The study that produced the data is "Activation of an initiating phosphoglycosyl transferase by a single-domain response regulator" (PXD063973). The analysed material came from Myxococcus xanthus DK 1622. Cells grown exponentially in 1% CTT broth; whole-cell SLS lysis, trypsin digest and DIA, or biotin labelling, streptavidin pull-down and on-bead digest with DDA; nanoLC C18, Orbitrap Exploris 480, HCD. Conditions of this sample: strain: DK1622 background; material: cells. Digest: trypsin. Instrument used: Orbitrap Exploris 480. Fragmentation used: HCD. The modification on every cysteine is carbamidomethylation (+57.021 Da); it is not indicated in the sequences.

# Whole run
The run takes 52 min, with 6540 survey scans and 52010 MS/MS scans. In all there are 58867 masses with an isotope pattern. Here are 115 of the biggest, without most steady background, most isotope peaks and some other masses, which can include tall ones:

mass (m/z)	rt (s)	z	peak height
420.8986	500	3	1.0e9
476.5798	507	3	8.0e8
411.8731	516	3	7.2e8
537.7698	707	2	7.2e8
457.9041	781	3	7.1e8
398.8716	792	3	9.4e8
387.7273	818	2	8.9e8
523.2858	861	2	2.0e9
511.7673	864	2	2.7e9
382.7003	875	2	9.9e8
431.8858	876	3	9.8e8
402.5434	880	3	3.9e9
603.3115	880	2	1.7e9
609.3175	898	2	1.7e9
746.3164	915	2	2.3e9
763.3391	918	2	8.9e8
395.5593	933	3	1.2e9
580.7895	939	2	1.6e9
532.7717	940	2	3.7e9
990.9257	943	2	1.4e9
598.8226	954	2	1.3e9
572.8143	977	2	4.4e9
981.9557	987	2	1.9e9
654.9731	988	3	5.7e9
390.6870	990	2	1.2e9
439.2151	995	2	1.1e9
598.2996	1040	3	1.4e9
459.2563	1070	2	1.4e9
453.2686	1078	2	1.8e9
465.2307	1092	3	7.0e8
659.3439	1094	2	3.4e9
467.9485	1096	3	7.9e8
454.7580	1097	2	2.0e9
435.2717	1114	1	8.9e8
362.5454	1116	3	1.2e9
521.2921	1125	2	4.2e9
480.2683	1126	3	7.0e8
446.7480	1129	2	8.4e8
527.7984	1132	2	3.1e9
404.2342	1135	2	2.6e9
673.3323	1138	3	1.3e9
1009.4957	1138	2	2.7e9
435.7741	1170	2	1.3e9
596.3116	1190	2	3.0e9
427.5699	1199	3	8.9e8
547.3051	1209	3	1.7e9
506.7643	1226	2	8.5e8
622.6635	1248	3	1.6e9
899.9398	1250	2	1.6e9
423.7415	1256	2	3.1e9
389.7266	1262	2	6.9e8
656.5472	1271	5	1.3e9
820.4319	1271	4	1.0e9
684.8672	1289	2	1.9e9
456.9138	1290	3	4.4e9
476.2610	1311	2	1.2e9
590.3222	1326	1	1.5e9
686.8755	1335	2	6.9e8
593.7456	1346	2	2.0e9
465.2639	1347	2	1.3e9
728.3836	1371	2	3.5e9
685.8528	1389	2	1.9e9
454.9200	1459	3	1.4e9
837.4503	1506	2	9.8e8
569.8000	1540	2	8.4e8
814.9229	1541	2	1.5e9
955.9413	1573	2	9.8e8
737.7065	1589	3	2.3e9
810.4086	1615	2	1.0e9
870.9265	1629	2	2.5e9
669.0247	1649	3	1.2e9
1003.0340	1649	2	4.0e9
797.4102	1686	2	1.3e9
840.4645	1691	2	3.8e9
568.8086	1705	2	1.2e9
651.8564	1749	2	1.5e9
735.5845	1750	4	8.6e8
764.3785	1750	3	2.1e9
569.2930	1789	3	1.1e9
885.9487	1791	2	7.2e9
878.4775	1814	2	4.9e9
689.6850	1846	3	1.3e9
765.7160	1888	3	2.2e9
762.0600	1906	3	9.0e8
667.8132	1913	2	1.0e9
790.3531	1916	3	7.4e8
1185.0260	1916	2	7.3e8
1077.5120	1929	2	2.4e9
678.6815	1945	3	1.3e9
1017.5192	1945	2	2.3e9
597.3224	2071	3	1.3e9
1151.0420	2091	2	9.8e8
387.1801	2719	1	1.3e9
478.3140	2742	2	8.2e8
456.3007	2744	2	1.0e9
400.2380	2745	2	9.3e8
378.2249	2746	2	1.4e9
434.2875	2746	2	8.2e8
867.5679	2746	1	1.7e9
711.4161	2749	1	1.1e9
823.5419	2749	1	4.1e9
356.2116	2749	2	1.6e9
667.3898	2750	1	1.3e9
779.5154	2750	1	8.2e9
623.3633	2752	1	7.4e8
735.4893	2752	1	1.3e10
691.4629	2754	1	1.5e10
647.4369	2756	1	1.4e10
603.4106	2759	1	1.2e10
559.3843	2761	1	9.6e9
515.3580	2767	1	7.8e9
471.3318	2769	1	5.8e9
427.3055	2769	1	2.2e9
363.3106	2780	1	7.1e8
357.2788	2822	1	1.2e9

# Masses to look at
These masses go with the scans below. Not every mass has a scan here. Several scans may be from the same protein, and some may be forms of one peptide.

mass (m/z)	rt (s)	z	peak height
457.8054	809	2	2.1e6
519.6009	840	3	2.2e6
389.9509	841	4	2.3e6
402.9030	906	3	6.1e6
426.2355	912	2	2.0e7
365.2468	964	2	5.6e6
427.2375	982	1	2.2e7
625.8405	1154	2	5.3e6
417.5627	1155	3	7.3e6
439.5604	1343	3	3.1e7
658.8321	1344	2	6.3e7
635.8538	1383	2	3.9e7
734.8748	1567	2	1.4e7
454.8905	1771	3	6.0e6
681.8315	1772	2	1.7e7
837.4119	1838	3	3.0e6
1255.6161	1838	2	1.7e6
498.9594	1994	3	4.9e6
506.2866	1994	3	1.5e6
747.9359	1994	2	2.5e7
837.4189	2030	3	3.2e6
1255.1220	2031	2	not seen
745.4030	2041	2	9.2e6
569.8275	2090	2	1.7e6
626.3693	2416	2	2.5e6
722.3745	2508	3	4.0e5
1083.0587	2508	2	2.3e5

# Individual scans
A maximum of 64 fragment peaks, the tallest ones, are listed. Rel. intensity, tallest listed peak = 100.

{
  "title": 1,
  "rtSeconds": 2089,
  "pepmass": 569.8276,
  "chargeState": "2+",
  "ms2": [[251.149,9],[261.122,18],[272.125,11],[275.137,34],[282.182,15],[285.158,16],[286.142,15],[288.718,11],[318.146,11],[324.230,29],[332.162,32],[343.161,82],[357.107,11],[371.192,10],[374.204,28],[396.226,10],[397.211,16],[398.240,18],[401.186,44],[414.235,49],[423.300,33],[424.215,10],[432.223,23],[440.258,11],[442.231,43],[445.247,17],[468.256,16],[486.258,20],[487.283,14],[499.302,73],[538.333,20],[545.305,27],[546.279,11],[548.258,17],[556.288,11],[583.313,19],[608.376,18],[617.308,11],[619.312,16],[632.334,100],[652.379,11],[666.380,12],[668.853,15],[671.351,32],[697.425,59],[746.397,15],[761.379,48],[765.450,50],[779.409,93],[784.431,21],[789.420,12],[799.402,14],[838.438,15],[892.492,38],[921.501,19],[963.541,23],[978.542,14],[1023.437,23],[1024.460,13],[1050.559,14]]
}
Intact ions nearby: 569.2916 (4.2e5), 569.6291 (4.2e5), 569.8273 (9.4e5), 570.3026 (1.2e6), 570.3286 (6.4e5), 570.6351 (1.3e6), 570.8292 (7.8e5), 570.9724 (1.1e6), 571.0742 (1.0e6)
Candidate: AGVDVPILVGGAA, probability 99%
From: Methionine synthase (metH, Q1DAW7)
Marked peaks: 275.137 y4; 374.204 y5; 487.283 y6; 697.425 y8; 343.161 b4; 442.231 b5; 652.379 b7; 765.450 b8; 424.215 b5-H2O; 414.235 a5; 272.125 int. GVD; 285.158 int. VGGA; 324.230 int. PIL; 371.192 int. GVDV; 423.300 int. VPIL

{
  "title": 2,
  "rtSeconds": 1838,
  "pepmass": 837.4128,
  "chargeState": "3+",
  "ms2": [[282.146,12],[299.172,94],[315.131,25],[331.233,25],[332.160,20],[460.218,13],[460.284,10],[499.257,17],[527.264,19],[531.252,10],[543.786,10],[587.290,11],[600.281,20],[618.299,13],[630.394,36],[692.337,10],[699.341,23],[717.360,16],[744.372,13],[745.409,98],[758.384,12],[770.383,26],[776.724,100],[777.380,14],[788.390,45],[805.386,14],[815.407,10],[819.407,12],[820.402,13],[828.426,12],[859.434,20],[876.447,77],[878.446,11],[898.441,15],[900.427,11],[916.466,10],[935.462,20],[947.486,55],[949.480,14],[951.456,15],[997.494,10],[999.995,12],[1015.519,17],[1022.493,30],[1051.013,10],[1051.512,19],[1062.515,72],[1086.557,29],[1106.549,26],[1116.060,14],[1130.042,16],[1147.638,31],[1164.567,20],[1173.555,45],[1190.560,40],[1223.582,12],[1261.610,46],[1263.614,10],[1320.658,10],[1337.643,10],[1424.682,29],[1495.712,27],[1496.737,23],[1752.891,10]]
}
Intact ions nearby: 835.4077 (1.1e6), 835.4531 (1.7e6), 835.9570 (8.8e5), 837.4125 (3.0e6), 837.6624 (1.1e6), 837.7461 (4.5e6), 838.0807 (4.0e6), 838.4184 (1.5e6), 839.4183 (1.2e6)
Candidate: NIAPAYGAGTVAYAQDAMN[+0.9840]GLELAK, probability 98%
From: Methionine synthase (metH, Q1DAW7)
Marked peaks: 331.233 y3; 460.284 y4; 745.409 y7; 876.447 y8; 947.486 y9; 1062.515 y10; 1190.560 y11; 1261.610 y12; 1424.682 y13; 1495.712 y14; 1022.493 y20++; 1106.549 y22++; 299.172 b3; 758.384 b8; 815.407 b9; 916.466 b10; 1015.519 b11; 1086.557 b12; 1320.658 b14; 859.434 y8-NH3; 1173.555 y11-NH3; 282.146 b3-NH3; 898.441 b10-H2O; 315.131 int. AQD; 332.160 int. PAY; 460.218 int. PAYGA

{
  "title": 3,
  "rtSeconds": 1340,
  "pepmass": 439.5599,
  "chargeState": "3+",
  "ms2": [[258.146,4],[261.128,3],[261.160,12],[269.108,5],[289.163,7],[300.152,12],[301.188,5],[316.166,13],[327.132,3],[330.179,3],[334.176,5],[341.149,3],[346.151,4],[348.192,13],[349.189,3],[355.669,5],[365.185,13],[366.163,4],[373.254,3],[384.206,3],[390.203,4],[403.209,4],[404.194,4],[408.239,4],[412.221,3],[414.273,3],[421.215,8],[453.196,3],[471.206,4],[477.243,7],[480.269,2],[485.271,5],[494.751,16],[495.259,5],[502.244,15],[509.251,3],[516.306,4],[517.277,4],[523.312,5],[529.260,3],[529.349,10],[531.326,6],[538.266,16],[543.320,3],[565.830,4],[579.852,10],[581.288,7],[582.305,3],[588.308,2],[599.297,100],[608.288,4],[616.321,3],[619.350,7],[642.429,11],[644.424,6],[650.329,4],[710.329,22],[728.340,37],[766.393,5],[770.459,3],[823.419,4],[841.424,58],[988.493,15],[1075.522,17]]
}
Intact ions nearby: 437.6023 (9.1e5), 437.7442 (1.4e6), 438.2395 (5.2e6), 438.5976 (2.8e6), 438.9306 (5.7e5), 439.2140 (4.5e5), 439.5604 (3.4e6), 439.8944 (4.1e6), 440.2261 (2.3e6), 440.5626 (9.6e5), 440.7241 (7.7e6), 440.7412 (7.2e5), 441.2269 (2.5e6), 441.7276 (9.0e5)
Candidate: AAVSFLEPHMSK, probability 99%
From: Methionine synthase (metH, Q1DAW7)
Marked peaks: 365.185 y3; 502.244 y4; 599.297 y5; 300.152 y5++; 728.340 y6; 841.424 y7; 421.215 y7++; 988.493 y8; 494.751 y8++; 1075.522 y9; 538.266 y9++; 581.288 y5-H2O; 710.329 y6-H2O; 355.669 y6-H2O++; 823.419 y7-H2O; 529.260 y9-H2O++; 258.146 int. AVS; 261.160 int. FL; 269.108 int. HM; 316.166 int. VSF-H2O; 334.176 int. VSF; 390.203 int. FLE; 477.243 int. LEPH
Probable second peptide in the scan: AYLGVVVR (2+), giving 348.192 b3; 373.254 y3; 529.349 y5; 642.429 y6

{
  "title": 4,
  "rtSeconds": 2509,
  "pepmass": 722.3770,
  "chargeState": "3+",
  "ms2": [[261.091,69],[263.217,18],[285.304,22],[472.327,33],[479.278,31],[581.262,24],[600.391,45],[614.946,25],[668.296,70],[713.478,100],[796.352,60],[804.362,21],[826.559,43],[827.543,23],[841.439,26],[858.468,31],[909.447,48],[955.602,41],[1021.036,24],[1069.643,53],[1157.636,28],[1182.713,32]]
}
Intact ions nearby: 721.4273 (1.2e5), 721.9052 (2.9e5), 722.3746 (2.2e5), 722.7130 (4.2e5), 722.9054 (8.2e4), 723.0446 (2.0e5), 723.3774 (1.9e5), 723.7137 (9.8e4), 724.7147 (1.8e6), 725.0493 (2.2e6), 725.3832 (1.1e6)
Candidate: LFGANELIVAEVLQSAESM[+15.9949]K, probability 90%
From: Methionine synthase (metH, Q1DAW7)
Marked peaks: 581.262 y5; 668.296 y6; 796.352 y7; 909.447 y8; 858.468 b8; 1157.636 b11; 841.439 b8-NH3

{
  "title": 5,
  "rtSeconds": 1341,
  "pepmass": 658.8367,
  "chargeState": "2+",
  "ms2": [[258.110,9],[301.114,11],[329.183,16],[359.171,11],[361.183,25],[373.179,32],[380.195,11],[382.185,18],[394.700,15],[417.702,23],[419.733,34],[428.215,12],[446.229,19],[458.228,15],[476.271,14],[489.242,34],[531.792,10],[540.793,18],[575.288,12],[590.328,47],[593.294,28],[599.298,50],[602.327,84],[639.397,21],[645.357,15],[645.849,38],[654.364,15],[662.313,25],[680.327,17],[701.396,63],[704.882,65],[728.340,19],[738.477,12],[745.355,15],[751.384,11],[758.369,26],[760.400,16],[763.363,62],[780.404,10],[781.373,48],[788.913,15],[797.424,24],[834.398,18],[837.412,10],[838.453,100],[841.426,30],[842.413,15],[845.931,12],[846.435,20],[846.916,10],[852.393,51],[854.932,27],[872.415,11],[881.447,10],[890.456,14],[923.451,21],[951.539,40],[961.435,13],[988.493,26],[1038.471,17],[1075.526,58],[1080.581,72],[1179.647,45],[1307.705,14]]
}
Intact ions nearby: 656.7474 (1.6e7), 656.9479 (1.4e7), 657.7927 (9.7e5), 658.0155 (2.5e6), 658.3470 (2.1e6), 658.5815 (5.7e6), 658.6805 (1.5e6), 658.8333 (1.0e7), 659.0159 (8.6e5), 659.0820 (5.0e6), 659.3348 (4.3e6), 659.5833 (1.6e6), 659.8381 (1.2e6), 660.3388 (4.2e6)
Same neutral mass as scan 3, at another charge and at about the same time. Recurring here: scan 3's y5, y6, y7, y8 and y9.
Candidate: AAVSFLEPHMSK, probability 90%
From: Methionine synthase (metH, Q1DAW7)
Marked peaks: 599.298 y5; 728.340 y6; 841.426 y7; 988.493 y8; 1075.526 y9; 329.183 b4; 797.424 b8-H2O
Probable second peptide in the scan: KSETFSTAADGQTQVEIHVLQGER (4+), giving 361.183 y3; 489.242 y4; 593.294 b5; 602.327 y5; 680.327 b6; 701.396 y6; 781.373 b7; 838.453 y7; 923.451 b9; 951.539 y8; 1038.471 b10; 1080.581 y9; 1179.647 y10; 1307.705 y11

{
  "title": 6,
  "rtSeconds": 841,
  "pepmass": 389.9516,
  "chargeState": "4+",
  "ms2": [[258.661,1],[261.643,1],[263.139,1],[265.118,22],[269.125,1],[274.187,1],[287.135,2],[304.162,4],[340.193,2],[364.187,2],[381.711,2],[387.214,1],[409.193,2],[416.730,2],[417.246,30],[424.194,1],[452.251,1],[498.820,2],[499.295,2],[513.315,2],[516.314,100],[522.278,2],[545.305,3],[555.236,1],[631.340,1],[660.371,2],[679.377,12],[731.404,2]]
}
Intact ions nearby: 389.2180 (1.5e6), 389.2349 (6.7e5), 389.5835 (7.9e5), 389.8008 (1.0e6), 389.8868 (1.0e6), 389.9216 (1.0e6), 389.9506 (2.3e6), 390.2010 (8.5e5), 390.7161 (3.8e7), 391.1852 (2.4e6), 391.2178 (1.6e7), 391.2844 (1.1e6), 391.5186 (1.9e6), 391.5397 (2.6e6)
Candidate: SAHQMVATAEDLKR, probability 90%
From: Methionine synthase (metH, Q1DAW7)
Marked peaks: 660.371 y5; 731.404 y6; 416.730 y7++; 452.251 y8++; 631.340 y11++; 424.194 b4; 555.236 b5; 513.315 y4-H2O

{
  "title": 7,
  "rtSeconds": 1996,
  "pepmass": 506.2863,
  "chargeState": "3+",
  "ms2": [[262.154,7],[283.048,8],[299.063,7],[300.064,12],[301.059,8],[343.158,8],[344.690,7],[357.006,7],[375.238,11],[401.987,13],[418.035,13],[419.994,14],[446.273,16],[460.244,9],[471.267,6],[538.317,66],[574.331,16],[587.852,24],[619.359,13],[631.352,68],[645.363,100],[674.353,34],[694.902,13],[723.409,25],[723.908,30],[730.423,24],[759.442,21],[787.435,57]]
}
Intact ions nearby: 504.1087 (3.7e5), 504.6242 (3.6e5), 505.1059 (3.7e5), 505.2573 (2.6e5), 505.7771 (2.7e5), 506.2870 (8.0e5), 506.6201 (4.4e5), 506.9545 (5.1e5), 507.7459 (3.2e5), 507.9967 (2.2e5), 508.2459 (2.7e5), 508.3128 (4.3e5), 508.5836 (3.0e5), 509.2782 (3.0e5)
Candidate: unknown

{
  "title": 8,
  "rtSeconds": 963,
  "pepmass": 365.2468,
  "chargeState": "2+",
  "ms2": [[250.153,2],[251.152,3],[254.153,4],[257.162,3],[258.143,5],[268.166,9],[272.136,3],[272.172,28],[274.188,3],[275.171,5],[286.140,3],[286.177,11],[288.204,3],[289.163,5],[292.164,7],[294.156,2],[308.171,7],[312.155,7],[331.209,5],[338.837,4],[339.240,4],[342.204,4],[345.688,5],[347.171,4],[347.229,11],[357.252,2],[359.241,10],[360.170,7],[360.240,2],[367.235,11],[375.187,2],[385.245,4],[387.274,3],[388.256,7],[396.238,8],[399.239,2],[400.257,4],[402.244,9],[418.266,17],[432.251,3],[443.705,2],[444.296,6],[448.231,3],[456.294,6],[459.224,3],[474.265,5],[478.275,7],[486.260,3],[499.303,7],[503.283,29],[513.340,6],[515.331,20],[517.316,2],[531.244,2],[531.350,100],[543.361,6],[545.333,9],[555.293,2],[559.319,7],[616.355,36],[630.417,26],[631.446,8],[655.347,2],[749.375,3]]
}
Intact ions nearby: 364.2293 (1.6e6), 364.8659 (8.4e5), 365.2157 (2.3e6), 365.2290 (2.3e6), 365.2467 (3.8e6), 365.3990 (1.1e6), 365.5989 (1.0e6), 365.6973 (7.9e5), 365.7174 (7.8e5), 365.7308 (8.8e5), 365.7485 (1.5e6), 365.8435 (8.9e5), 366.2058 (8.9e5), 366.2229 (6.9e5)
Candidate: VVLATVK, probability 95%
From: Methionine synthase (metH, Q1DAW7)
Marked peaks: 347.229 y3; 418.266 y4; 531.350 y5; 630.417 y6; 400.257 y4-H2O; 513.340 y5-H2O; 268.166 int. LAT-H2O; 286.177 int. LAT; 385.245 int. VLAT

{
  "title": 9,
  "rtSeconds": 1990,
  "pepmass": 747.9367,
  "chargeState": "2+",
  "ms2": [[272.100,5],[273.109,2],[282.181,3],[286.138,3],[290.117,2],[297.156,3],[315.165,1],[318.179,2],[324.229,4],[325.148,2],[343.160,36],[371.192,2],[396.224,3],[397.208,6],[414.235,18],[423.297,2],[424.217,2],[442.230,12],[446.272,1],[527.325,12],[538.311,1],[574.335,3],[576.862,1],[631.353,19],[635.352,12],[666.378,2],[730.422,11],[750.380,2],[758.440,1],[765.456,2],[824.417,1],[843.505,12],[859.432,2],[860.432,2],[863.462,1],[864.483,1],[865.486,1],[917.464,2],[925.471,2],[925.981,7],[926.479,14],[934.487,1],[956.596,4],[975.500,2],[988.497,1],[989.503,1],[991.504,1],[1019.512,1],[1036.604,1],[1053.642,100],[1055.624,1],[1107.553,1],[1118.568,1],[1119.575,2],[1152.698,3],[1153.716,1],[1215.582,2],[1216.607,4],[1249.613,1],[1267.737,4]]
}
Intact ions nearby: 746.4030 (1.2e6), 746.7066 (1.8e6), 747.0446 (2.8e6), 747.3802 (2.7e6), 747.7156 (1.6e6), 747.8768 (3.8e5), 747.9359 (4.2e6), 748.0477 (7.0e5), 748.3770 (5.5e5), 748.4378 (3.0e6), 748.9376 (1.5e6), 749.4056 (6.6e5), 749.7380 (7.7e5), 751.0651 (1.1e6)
Against scan 1, the neutral mass is about 356.22 Da heavier. The peaks in common include scan 1's b4, b5 and b8. Shifted by that mass: scan 1's y4 to 631.353 (y7 here), y5 to 730.422 (y8 here), y6 to 843.505 (y9 here), y8 to 1053.642 (y11 here).
Candidate: AGVDVPILVGGAALSR, probability 99%
From: Methionine synthase (metH, Q1DAW7)
Marked peaks: 446.272 y4; 574.335 y6; 631.353 y7; 730.422 y8; 843.505 y9; 956.596 y10; 1053.642 y11; 527.325 y11++; 576.862 y12++; 1267.737 y13; 343.160 b4; 442.230 b5; 765.456 b8; 325.148 b4-H2O; 424.217 b5-H2O; 315.165 a4; 414.235 a5; 324.229 int. PIL; 371.192 int. GVDV; 423.297 int. VPIL

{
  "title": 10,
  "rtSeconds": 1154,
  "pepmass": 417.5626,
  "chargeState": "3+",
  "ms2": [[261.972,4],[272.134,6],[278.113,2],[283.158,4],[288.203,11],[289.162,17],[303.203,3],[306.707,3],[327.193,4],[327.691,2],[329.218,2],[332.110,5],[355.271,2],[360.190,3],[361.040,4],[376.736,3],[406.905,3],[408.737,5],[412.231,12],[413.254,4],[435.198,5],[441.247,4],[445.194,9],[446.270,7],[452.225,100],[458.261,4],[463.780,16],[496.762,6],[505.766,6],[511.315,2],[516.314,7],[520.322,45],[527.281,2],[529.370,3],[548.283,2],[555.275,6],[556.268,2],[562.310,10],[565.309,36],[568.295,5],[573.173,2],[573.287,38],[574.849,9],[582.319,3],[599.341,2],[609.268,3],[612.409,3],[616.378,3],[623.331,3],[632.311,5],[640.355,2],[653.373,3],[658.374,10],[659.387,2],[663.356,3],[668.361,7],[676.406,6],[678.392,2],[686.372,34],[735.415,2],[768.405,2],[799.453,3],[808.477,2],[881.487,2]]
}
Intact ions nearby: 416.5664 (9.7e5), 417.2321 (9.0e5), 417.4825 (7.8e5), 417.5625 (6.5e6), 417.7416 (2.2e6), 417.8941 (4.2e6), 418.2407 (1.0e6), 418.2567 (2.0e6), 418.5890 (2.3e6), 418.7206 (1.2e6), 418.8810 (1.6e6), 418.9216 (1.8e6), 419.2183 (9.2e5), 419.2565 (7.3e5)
Candidate: KLSEDLLYNR, probability 99%
From: Methionine synthase (metH, Q1DAW7)
Marked peaks: 289.162 y2; 452.225 y3; 565.309 y4; 283.158 y4++; 678.392 y5; 329.218 b3; 458.261 b4; 573.287 b5; 686.372 b6; 799.453 b7; 272.134 y2-NH3; 435.198 y3-NH3; 548.283 y4-NH3; 555.275 b5-H2O; 668.361 b6-H2O; 658.374 a6; 278.113 int. YN; 332.110 int. SED; 445.194 int. LSED

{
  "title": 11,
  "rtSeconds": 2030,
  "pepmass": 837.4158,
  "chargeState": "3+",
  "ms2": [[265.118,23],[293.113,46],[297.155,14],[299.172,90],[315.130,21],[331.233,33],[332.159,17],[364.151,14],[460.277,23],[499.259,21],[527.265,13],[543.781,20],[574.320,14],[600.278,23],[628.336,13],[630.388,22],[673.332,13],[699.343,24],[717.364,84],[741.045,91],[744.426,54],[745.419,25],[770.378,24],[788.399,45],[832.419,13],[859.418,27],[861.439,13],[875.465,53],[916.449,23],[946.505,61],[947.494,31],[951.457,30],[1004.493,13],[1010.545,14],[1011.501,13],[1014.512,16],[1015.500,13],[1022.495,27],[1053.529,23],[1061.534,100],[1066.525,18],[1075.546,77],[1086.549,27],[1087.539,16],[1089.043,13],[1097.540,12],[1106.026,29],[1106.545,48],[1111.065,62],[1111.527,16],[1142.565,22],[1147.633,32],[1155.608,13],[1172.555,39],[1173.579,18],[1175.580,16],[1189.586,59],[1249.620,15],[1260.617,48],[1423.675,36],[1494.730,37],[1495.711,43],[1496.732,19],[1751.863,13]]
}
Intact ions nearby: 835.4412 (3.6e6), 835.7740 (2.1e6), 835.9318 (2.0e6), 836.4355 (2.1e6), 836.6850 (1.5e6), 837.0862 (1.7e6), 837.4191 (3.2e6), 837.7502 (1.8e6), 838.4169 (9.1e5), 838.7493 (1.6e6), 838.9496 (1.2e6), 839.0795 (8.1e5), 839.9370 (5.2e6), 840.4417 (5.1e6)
Candidate: NIAPAYGAGTVAYAQDAMNGLELAK isolated at M+1, probability 99%
From: Methionine synthase (metH, Q1DAW7)
Marked peaks: 331.233 y3; 460.277 y4; 630.388 y6; 744.426 y7; 875.465 y8; 946.505 y9; 1061.534 y10; 1189.586 y11; 1260.617 y12; 1423.675 y13; 1494.730 y14; 1751.863 y17; 1106.026 y22++; 299.172 b3; 916.449 b10; 1086.549 b12; 1249.620 b13; 1172.555 y11-NH3; 788.399 y15-H2O++; 1097.540 y22-NH3++; 315.130 int. AQD; 332.159 int. PAY

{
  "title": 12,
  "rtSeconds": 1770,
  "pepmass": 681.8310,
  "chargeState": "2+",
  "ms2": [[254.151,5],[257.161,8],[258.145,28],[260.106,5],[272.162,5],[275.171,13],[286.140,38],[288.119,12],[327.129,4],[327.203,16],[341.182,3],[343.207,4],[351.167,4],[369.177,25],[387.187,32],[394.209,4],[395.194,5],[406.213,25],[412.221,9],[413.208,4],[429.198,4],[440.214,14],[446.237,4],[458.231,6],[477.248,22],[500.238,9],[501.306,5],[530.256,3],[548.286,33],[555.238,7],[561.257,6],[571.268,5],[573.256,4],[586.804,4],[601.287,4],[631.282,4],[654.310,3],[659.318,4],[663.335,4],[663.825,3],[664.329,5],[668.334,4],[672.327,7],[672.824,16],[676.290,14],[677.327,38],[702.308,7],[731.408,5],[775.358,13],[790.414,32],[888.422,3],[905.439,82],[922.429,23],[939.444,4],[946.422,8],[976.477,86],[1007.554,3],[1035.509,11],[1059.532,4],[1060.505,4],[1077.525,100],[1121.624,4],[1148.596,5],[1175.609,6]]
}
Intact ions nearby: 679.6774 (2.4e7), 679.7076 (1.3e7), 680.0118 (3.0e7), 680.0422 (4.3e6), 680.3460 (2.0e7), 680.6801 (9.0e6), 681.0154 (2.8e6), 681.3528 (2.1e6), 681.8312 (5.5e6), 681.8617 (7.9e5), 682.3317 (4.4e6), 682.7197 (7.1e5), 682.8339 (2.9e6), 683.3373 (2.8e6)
Candidate: DGLTADLEAAMQK, probability 99%
From: Methionine synthase (metH, Q1DAW7)
Marked peaks: 275.171 y2; 406.213 y3; 477.248 y4; 548.286 y5; 677.327 y6; 790.414 y7; 905.439 y8; 976.477 y9; 1077.525 y10; 286.140 b3; 387.187 b4; 573.256 b6; 257.161 y2-H2O; 659.318 y6-H2O; 1060.505 y10-NH3; 530.256 y10-H2O++; 586.804 y11-H2O++; 369.177 b4-H2O; 440.214 b5-H2O; 555.238 b6-H2O; 939.444 b10-H2O; 258.145 a3; 672.824 parent-H2O++; 254.151 int. GLT-H2O; 260.106 int. MQ; 272.162 int. GLT; 288.119 int. TAD; 429.198 int. ADLE

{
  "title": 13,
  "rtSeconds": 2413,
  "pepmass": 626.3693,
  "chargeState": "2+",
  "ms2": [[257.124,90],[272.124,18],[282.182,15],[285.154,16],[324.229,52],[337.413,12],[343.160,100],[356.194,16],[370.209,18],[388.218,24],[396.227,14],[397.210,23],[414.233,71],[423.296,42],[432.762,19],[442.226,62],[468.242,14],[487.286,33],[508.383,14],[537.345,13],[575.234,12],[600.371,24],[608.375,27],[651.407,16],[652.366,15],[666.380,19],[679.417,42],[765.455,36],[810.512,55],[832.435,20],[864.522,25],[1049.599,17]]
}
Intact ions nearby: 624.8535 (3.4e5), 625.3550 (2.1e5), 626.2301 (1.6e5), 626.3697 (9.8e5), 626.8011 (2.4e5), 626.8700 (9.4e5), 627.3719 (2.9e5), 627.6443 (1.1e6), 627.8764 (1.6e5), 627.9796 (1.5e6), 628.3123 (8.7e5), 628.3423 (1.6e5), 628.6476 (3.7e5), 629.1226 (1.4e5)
Relative to scan 1, this peptide measures about 113.08 Da heavier. Shared peaks include scan 1's b4, b5, b7 and b8. Moved by the same mass: that scan's y4 to 388.218 (y5 here), y5 to 487.286 (y6 here), y6 to 600.371 (y7 here), y8 to 810.512 (y9 here).
Candidate: AGVDVPILVGGAAL, probability 90%
From: Methionine synthase (metH, Q1DAW7)
Marked peaks: 388.218 y5; 487.286 y6; 600.371 y7; 810.512 y9; 343.160 b4; 442.226 b5; 652.366 b7; 765.455 b8; 864.522 b9; 1049.599 b12; 414.233 a5; 257.124 int. GGAA; 272.124 int. GVD; 285.154 int. VGGA; 324.229 int. PIL; 423.296 int. VPIL

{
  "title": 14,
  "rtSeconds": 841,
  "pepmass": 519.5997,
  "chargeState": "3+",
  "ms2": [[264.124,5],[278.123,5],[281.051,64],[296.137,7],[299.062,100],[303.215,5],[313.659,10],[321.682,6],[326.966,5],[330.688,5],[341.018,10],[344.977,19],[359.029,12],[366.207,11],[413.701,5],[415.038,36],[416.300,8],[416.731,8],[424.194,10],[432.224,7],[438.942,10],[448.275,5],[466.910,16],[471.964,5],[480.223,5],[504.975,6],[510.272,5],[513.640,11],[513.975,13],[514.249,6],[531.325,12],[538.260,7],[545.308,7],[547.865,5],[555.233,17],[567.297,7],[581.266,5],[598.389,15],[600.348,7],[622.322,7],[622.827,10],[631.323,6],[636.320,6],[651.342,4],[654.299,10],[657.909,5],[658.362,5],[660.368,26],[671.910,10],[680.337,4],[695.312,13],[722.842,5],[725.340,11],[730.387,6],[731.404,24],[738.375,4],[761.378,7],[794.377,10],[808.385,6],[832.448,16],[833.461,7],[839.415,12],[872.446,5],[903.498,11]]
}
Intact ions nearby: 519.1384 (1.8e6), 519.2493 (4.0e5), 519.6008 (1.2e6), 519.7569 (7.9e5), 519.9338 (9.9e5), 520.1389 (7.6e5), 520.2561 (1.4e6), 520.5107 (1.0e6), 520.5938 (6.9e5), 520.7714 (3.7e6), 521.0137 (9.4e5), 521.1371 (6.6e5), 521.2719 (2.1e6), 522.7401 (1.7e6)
Same neutral mass as scan 6, at another charge and at about the same time. Recurring here: scan 6's b4, b5, y5, y6 and y7++.
Candidate: SAHQMVATAEDLKR, probability 99%
From: Methionine synthase (metH, Q1DAW7)
Marked peaks: 303.215 y2; 416.300 y3; 531.325 y4; 660.368 y5; 330.688 y5++; 731.404 y6; 366.207 y6++; 832.448 y7; 416.731 y7++; 903.498 y8; 567.297 y10++; 631.323 y11++; 466.910 y12+++; 296.137 b3; 424.194 b4; 555.233 b5; 278.123 b5++; 654.299 b6; 725.340 b7; 413.701 b8++; 321.682 y5-H2O++; 622.322 y11-H2O++; 622.827 y11-NH3++; 808.385 b8-H2O

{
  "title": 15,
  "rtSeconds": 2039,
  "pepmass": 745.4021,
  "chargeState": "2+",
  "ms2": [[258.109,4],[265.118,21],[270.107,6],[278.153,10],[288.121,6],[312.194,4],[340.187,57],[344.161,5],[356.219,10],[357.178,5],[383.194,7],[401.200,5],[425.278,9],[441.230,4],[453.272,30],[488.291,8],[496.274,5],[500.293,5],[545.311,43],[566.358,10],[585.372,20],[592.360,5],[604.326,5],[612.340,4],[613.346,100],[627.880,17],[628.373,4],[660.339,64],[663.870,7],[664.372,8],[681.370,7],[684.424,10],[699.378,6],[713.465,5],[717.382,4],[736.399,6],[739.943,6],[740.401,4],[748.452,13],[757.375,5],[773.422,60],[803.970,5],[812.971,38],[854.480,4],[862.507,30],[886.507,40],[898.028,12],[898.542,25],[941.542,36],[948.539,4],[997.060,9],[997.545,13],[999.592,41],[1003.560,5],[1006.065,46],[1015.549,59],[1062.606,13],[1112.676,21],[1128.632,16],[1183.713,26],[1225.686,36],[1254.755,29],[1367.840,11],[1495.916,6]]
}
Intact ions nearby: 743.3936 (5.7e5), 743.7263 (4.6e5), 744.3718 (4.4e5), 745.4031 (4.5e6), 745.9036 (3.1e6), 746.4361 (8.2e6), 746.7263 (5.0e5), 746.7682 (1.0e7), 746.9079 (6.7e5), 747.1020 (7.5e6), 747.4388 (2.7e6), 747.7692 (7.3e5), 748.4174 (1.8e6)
Candidate: YTPLEIIN[+0.9840]GPLMK, probability 99%
From: Methionine synthase (metH, Q1DAW7)
Marked peaks: 278.153 y2; 488.291 y4; 545.311 y5; 660.339 y6; 773.422 y7; 886.507 y8; 1015.549 y9; 1128.632 y10; 1225.686 y11; 613.346 y11++; 663.870 y12++; 265.118 b2; 717.382 b6; 997.545 y9-H2O; 344.161 b3-H2O; 699.378 b6-H2O; 736.399 parent-H2O++; 270.107 int. N[+0.9840]GP; 312.194 int. TPL; 340.187 int. PLE; 356.219 int. LEI; 383.194 int. IN[+0.9840]GP; 453.272 int. PLEI; 566.358 int. PLEII; 664.372 y12++ M+1

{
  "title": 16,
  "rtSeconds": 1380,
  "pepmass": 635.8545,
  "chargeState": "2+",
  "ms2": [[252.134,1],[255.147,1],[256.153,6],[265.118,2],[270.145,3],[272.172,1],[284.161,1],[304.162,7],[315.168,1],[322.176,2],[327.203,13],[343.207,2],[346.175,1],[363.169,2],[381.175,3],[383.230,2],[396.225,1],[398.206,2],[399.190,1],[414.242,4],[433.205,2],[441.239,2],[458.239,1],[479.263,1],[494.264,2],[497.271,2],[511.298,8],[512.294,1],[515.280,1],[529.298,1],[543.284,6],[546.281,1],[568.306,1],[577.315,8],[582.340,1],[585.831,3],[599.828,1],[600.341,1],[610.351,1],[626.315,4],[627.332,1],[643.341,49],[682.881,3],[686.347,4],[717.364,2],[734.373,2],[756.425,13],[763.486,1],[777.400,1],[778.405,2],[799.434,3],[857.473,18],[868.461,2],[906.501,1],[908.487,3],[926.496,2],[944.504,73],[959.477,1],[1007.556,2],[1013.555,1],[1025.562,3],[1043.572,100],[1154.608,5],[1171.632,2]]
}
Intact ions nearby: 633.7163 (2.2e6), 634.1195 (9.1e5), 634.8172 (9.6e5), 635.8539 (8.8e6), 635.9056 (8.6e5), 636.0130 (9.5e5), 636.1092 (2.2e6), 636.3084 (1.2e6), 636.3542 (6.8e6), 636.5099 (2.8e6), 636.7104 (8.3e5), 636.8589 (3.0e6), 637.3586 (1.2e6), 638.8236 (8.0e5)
Candidate: VQVSTLPLEER, probability 99%
From: Methionine synthase (metH, Q1DAW7)
Marked peaks: 304.162 y2; 433.205 y3; 643.341 y5; 322.176 y5++; 756.425 y6; 857.473 y7; 944.504 y8; 1043.572 y9; 1171.632 y10; 327.203 b3; 515.280 b5; 626.315 y5-NH3; 926.496 y8-H2O; 1025.562 y9-H2O; 1154.608 y10-NH3; 577.315 y10-H2O++; 396.225 b4-H2O; 497.271 b5-H2O; 610.351 b6-H2O; 315.168 int. QVS

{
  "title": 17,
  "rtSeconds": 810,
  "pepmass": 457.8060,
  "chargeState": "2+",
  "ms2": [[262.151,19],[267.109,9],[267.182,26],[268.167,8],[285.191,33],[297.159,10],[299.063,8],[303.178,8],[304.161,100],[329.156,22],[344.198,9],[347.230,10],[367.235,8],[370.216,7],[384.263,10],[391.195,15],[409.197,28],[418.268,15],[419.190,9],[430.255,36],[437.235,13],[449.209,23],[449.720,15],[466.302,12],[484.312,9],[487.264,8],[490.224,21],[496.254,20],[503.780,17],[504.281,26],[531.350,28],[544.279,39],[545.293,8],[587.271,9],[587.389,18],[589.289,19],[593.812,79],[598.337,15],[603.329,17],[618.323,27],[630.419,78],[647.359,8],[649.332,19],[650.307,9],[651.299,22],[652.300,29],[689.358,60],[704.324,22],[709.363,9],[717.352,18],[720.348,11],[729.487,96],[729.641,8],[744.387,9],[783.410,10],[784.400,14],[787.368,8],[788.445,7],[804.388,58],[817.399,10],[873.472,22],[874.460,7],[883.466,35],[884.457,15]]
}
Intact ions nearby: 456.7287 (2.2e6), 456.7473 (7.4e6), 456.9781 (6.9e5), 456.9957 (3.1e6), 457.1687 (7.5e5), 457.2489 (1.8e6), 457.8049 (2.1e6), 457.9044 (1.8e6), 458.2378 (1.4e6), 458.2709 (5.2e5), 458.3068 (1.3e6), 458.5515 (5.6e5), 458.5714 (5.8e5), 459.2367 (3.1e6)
Against scan 8, this peptide measures about 185.12 Da heavier. Shared peaks include that scan's y3, y4, y5 and y6.
Candidate: GKVVLATVK, probability 99%
From: Methionine synthase (metH, Q1DAW7)
Marked peaks: 347.230 y3; 418.268 y4; 531.350 y5; 630.419 y6; 729.487 y7; 285.191 b3; 384.263 b4; 267.182 b3-H2O; 268.167 b3-NH3; 367.235 b4-NH3
Probable second peptide in the scan: GQVNRIDVADER (3+), giving 304.161 y2; 419.190 y3; 490.224 y4; 704.324 y6; 783.410 b7

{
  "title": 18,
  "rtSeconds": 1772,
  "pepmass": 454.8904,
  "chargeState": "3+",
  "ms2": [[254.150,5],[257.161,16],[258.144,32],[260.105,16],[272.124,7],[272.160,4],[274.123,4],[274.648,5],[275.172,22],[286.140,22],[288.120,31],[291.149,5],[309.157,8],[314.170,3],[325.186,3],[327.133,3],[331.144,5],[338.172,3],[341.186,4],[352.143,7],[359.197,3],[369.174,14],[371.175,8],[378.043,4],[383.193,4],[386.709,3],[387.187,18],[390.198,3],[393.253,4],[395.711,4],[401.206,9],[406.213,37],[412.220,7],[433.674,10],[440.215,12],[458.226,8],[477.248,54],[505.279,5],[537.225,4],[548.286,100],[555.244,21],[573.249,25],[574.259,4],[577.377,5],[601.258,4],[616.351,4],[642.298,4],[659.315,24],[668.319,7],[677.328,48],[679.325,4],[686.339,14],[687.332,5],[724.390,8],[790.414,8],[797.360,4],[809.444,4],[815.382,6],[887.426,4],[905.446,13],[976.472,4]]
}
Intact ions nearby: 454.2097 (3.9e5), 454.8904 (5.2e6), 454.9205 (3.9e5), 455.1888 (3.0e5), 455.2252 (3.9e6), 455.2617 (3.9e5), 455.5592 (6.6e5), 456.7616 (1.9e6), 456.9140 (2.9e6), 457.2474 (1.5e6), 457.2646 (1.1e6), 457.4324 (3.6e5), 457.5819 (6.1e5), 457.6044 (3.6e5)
Same neutral mass as scan 12, at another charge and at about the same time. The peaks in common include scan 12's y2, y3, y4, y5, y6, y7, y8 and y9.
Candidate: DGLTADLEAAMQK, probability 99%
From: Methionine synthase (metH, Q1DAW7)
Marked peaks: 275.172 y2; 406.213 y3; 477.248 y4; 548.286 y5; 274.648 y5++; 677.328 y6; 790.414 y7; 395.711 y7++; 905.446 y8; 976.472 y9; 286.140 b3; 387.187 b4; 458.226 b5; 573.249 b6; 686.339 b7; 815.382 b8; 257.161 y2-H2O; 659.315 y6-H2O; 386.709 y7-H2O++; 887.426 y8-H2O; 369.174 b4-H2O; 440.215 b5-H2O; 555.244 b6-H2O; 668.319 b7-H2O; 797.360 b8-H2O; 258.144 a3; 254.150 int. GLT-H2O; 260.105 int. MQ; 272.124 int. EAA; 272.160 int. GLT; 274.123 int. AAM; 288.120 int. TAD; 314.170 int. LEA; 331.144 int. AMQ; 401.206 int. LTAD

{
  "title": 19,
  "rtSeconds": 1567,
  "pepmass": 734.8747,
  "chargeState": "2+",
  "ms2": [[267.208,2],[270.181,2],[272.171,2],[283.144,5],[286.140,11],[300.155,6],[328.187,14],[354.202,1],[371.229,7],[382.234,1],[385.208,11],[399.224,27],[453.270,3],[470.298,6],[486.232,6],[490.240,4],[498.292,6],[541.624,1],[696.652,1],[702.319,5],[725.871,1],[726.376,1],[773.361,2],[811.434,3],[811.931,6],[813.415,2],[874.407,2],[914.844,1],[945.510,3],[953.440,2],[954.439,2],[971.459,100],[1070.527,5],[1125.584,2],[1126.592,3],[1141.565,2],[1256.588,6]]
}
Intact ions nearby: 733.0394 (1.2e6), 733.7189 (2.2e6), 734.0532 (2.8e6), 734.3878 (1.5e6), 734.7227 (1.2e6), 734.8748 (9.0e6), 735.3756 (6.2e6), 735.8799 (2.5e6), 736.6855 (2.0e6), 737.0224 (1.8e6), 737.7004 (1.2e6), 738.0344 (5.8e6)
Candidate: VLDAVPTAPDWER, probability 99%
From: Methionine synthase (metH, Q1DAW7)
Marked peaks: 490.240 y3; 702.319 y5; 773.361 y6; 874.407 y7; 971.459 y8; 486.232 y8++; 1070.527 y9; 1141.565 y10; 1256.588 y11; 328.187 b3; 399.224 b4; 498.292 b5; 953.440 y8-H2O; 954.439 y8-NH3; 371.229 a4; 470.298 a5; 725.871 parent-H2O++; 286.140 int. DAV; 300.155 int. LDA; 726.376 parent-H2O++ M+1

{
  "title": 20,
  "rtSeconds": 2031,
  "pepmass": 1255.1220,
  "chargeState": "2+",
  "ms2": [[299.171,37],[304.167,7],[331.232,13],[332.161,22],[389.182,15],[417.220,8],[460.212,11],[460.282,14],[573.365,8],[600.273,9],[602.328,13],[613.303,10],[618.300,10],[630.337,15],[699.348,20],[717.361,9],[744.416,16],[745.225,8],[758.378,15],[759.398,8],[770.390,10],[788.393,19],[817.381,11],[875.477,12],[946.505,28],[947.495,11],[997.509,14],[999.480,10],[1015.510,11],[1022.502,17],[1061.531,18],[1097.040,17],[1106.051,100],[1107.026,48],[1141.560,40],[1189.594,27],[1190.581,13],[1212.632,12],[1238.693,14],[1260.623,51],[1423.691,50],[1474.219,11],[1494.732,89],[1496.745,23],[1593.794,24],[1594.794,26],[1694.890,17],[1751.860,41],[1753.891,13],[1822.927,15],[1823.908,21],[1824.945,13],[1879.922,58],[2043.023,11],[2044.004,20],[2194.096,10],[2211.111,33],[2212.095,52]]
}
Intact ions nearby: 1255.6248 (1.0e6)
Relative to scan 2, this peptide measures about 0.99 Da lighter. Recurring here: scan 2's b3, b8, b11, y3 and y4. Shifted by that mass: that scan's y7 to 744.416, y8 to 875.477, y9 to 946.505, y10 to 1061.531, y11 to 1189.594.
Candidate: NIAPAYGAGTVAYAQDAMNGLELAK, probability 99%
From: Methionine synthase (metH, Q1DAW7)
Marked peaks: 331.232 y3; 460.282 y4; 573.365 y5; 744.416 y7; 875.477 y8; 946.505 y9; 1061.531 y10; 1189.594 y11; 1260.623 y12; 1423.691 y13; 1494.732 y14; 1593.794 y15; 1751.860 y17; 1822.927 y18; 1879.922 y19; 2043.023 y20; 2211.111 y22; 1106.051 y22++; 1141.560 y23++; 299.171 b3; 630.337 b6; 758.378 b8; 1015.510 b11; 788.393 y15-H2O++; 1097.040 y22-H2O++; 613.303 b6-NH3; 997.509 b11-H2O; 602.328 a6; 332.161 int. PAY; 389.182 int. PAYG; 1594.794 y15 M+1

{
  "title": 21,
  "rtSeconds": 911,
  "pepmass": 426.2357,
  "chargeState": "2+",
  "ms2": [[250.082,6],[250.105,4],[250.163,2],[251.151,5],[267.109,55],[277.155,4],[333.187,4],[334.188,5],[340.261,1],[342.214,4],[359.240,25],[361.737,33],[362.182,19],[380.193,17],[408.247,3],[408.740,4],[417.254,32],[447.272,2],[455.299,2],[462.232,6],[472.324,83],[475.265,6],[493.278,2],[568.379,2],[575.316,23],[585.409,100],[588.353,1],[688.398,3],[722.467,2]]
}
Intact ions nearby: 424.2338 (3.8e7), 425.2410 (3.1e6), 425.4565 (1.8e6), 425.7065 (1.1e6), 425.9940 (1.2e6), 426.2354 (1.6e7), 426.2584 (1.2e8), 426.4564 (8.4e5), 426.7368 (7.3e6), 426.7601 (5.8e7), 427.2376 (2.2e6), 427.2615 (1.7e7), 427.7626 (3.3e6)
Candidate: YIIEGTR, probability 85%
From: Methionine synthase (metH, Q1DAW7)
Marked peaks: 333.187 y3; 462.232 y4; 575.316 y5; 688.398 y6; 277.155 b2
Probable second peptide in the scan: EHILLAR (2+), giving 267.109 b2; 359.240 y3; 380.193 b3; 472.324 y4; 493.278 b4; 585.409 y5; 722.467 y6

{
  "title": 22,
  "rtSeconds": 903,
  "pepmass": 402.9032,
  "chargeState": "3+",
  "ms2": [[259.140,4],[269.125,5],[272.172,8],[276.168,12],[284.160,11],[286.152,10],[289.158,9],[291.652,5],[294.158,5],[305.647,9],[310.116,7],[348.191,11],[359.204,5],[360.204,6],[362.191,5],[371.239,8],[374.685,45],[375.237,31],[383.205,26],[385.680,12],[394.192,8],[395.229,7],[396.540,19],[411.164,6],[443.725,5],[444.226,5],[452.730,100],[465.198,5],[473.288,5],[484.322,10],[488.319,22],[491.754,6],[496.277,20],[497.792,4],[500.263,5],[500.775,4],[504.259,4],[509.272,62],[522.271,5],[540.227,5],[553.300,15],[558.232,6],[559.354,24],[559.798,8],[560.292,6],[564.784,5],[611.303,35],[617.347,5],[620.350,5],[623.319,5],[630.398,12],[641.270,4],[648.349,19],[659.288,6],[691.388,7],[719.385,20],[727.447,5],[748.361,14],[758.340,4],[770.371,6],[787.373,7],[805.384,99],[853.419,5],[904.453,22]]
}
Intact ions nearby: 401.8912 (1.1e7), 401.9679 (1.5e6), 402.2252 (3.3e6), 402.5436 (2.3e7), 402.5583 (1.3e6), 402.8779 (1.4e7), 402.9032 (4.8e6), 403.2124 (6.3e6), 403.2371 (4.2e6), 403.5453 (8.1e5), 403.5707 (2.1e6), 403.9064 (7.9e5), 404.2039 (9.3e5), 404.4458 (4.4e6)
Candidate: ERPPPAALVTR, probability 99%
From: Methionine synthase (metH, Q1DAW7)
Marked peaks: 276.168 y2; 375.237 y3; 488.319 y4; 559.354 y5; 630.398 y6; 727.447 y7; 286.152 b2; 383.205 b3; 289.158 b5++; 648.349 b6; 719.385 b7; 259.140 y2-NH3; 269.125 b2-NH3; 560.292 b5-NH3; 620.350 a6; 691.388 a7
Probable second peptide in the scan: STLVGHDTFTK (3+), giving 395.229 y3; 496.277 y4; 611.303 y5; 748.361 y6; 805.384 y7; 904.453 y8

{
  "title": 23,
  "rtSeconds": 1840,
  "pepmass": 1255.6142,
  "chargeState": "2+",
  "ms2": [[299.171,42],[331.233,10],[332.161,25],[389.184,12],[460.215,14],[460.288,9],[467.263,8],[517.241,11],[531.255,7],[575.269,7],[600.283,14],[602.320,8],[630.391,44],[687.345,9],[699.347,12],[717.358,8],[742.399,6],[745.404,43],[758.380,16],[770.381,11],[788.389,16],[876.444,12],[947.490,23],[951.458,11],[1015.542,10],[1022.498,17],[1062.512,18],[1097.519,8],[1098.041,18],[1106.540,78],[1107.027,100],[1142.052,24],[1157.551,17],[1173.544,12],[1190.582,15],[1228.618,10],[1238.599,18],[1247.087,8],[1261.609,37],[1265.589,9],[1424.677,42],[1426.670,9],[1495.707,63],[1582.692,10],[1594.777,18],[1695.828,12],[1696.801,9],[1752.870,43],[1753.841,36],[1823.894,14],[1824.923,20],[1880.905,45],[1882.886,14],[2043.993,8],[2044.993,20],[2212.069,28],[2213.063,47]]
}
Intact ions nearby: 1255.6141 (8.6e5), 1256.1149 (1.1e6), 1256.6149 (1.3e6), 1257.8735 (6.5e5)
Same neutral mass as scan 2, in a different charge state and at about the same time. The peaks in common include scan 2's y9, y10, y11, y12, y13, y14, y20++ and y22++.
Candidate: NIAPAYGAGTVAYAQDAMN[+0.9840]GLELAK, probability 99%
From: Methionine synthase (metH, Q1DAW7)
Marked peaks: 331.233 y3; 630.391 y6; 745.404 y7; 876.444 y8; 947.490 y9; 1062.512 y10; 1190.582 y11; 1261.609 y12; 1424.677 y13; 1495.707 y14; 1594.777 y15; 1695.828 y16; 1752.870 y17; 1823.894 y18; 1880.905 y19; 2043.993 y20; 1022.498 y20++; 2212.069 y22; 1106.540 y22++; 1142.052 y23++; 299.171 b3; 467.263 b5; 687.345 b7; 758.380 b8; 1173.544 y11-NH3; 1097.519 y22-H2O++; 1098.041 y22-NH3++; 1247.087 parent-NH3++; 332.161 int. PAY; 389.184 int. PAYG; 517.241 int. PAYGAG; 2213.063 y22 M+1

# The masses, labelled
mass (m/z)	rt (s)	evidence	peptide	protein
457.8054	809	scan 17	GKVVLATVK	metH
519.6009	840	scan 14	SAHQMVATAEDLKR	metH
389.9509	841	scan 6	SAHQMVATAEDLKR	metH
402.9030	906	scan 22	ERPPPAALVTR	metH
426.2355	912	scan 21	YIIEGTR	metH
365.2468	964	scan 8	VVLATVK	metH
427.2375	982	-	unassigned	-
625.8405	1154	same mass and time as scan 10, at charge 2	KLSEDLLYNR	metH
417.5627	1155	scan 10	KLSEDLLYNR	metH
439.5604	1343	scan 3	AAVSFLEPHMSK	metH
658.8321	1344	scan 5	AAVSFLEPHMSK	metH
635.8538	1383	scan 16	VQVSTLPLEER	metH
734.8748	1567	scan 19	VLDAVPTAPDWER	metH
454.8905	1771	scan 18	DGLTADLEAAMQK	metH
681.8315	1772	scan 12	DGLTADLEAAMQK	metH
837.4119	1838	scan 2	NIAPAYGAGTVAYAQDAMN[+0.9840]GLELAK	metH
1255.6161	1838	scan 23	NIAPAYGAGTVAYAQDAMN[+0.9840]GLELAK	metH
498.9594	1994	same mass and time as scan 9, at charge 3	AGVDVPILVGGAALSR	metH
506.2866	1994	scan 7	unassigned	-
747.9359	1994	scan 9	AGVDVPILVGGAALSR	metH
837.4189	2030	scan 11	NIAPAYGAGTVAYAQDAMNGLELAK isolated at M+1	metH
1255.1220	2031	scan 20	NIAPAYGAGTVAYAQDAMNGLELAK	metH
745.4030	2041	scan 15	YTPLEIIN[+0.9840]GPLMK	metH
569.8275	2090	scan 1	AGVDVPILVGGAA	metH
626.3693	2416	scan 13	AGVDVPILVGGAAL	metH
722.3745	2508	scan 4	LFGANELIVAEVLQSAESM[+15.9949]K	metH
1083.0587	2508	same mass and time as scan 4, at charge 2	LFGANELIVAEVLQSAESM[+15.9949]K	metH

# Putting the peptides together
- Scans 1, 2, 3, 4, 5, 6, 8, 9, 10, 11, 12, 13, 14, 15, 16, 17, 18, 19, 20, 21, 22 and 23: 16 peptides of Methionine synthase (metH, Q1DAW7). These scans cover residues 587-596, 616-626, 630-662, 670-701, 708-716, 771-800, 806-830, 858-868 and 876-888 of its 1152 residues.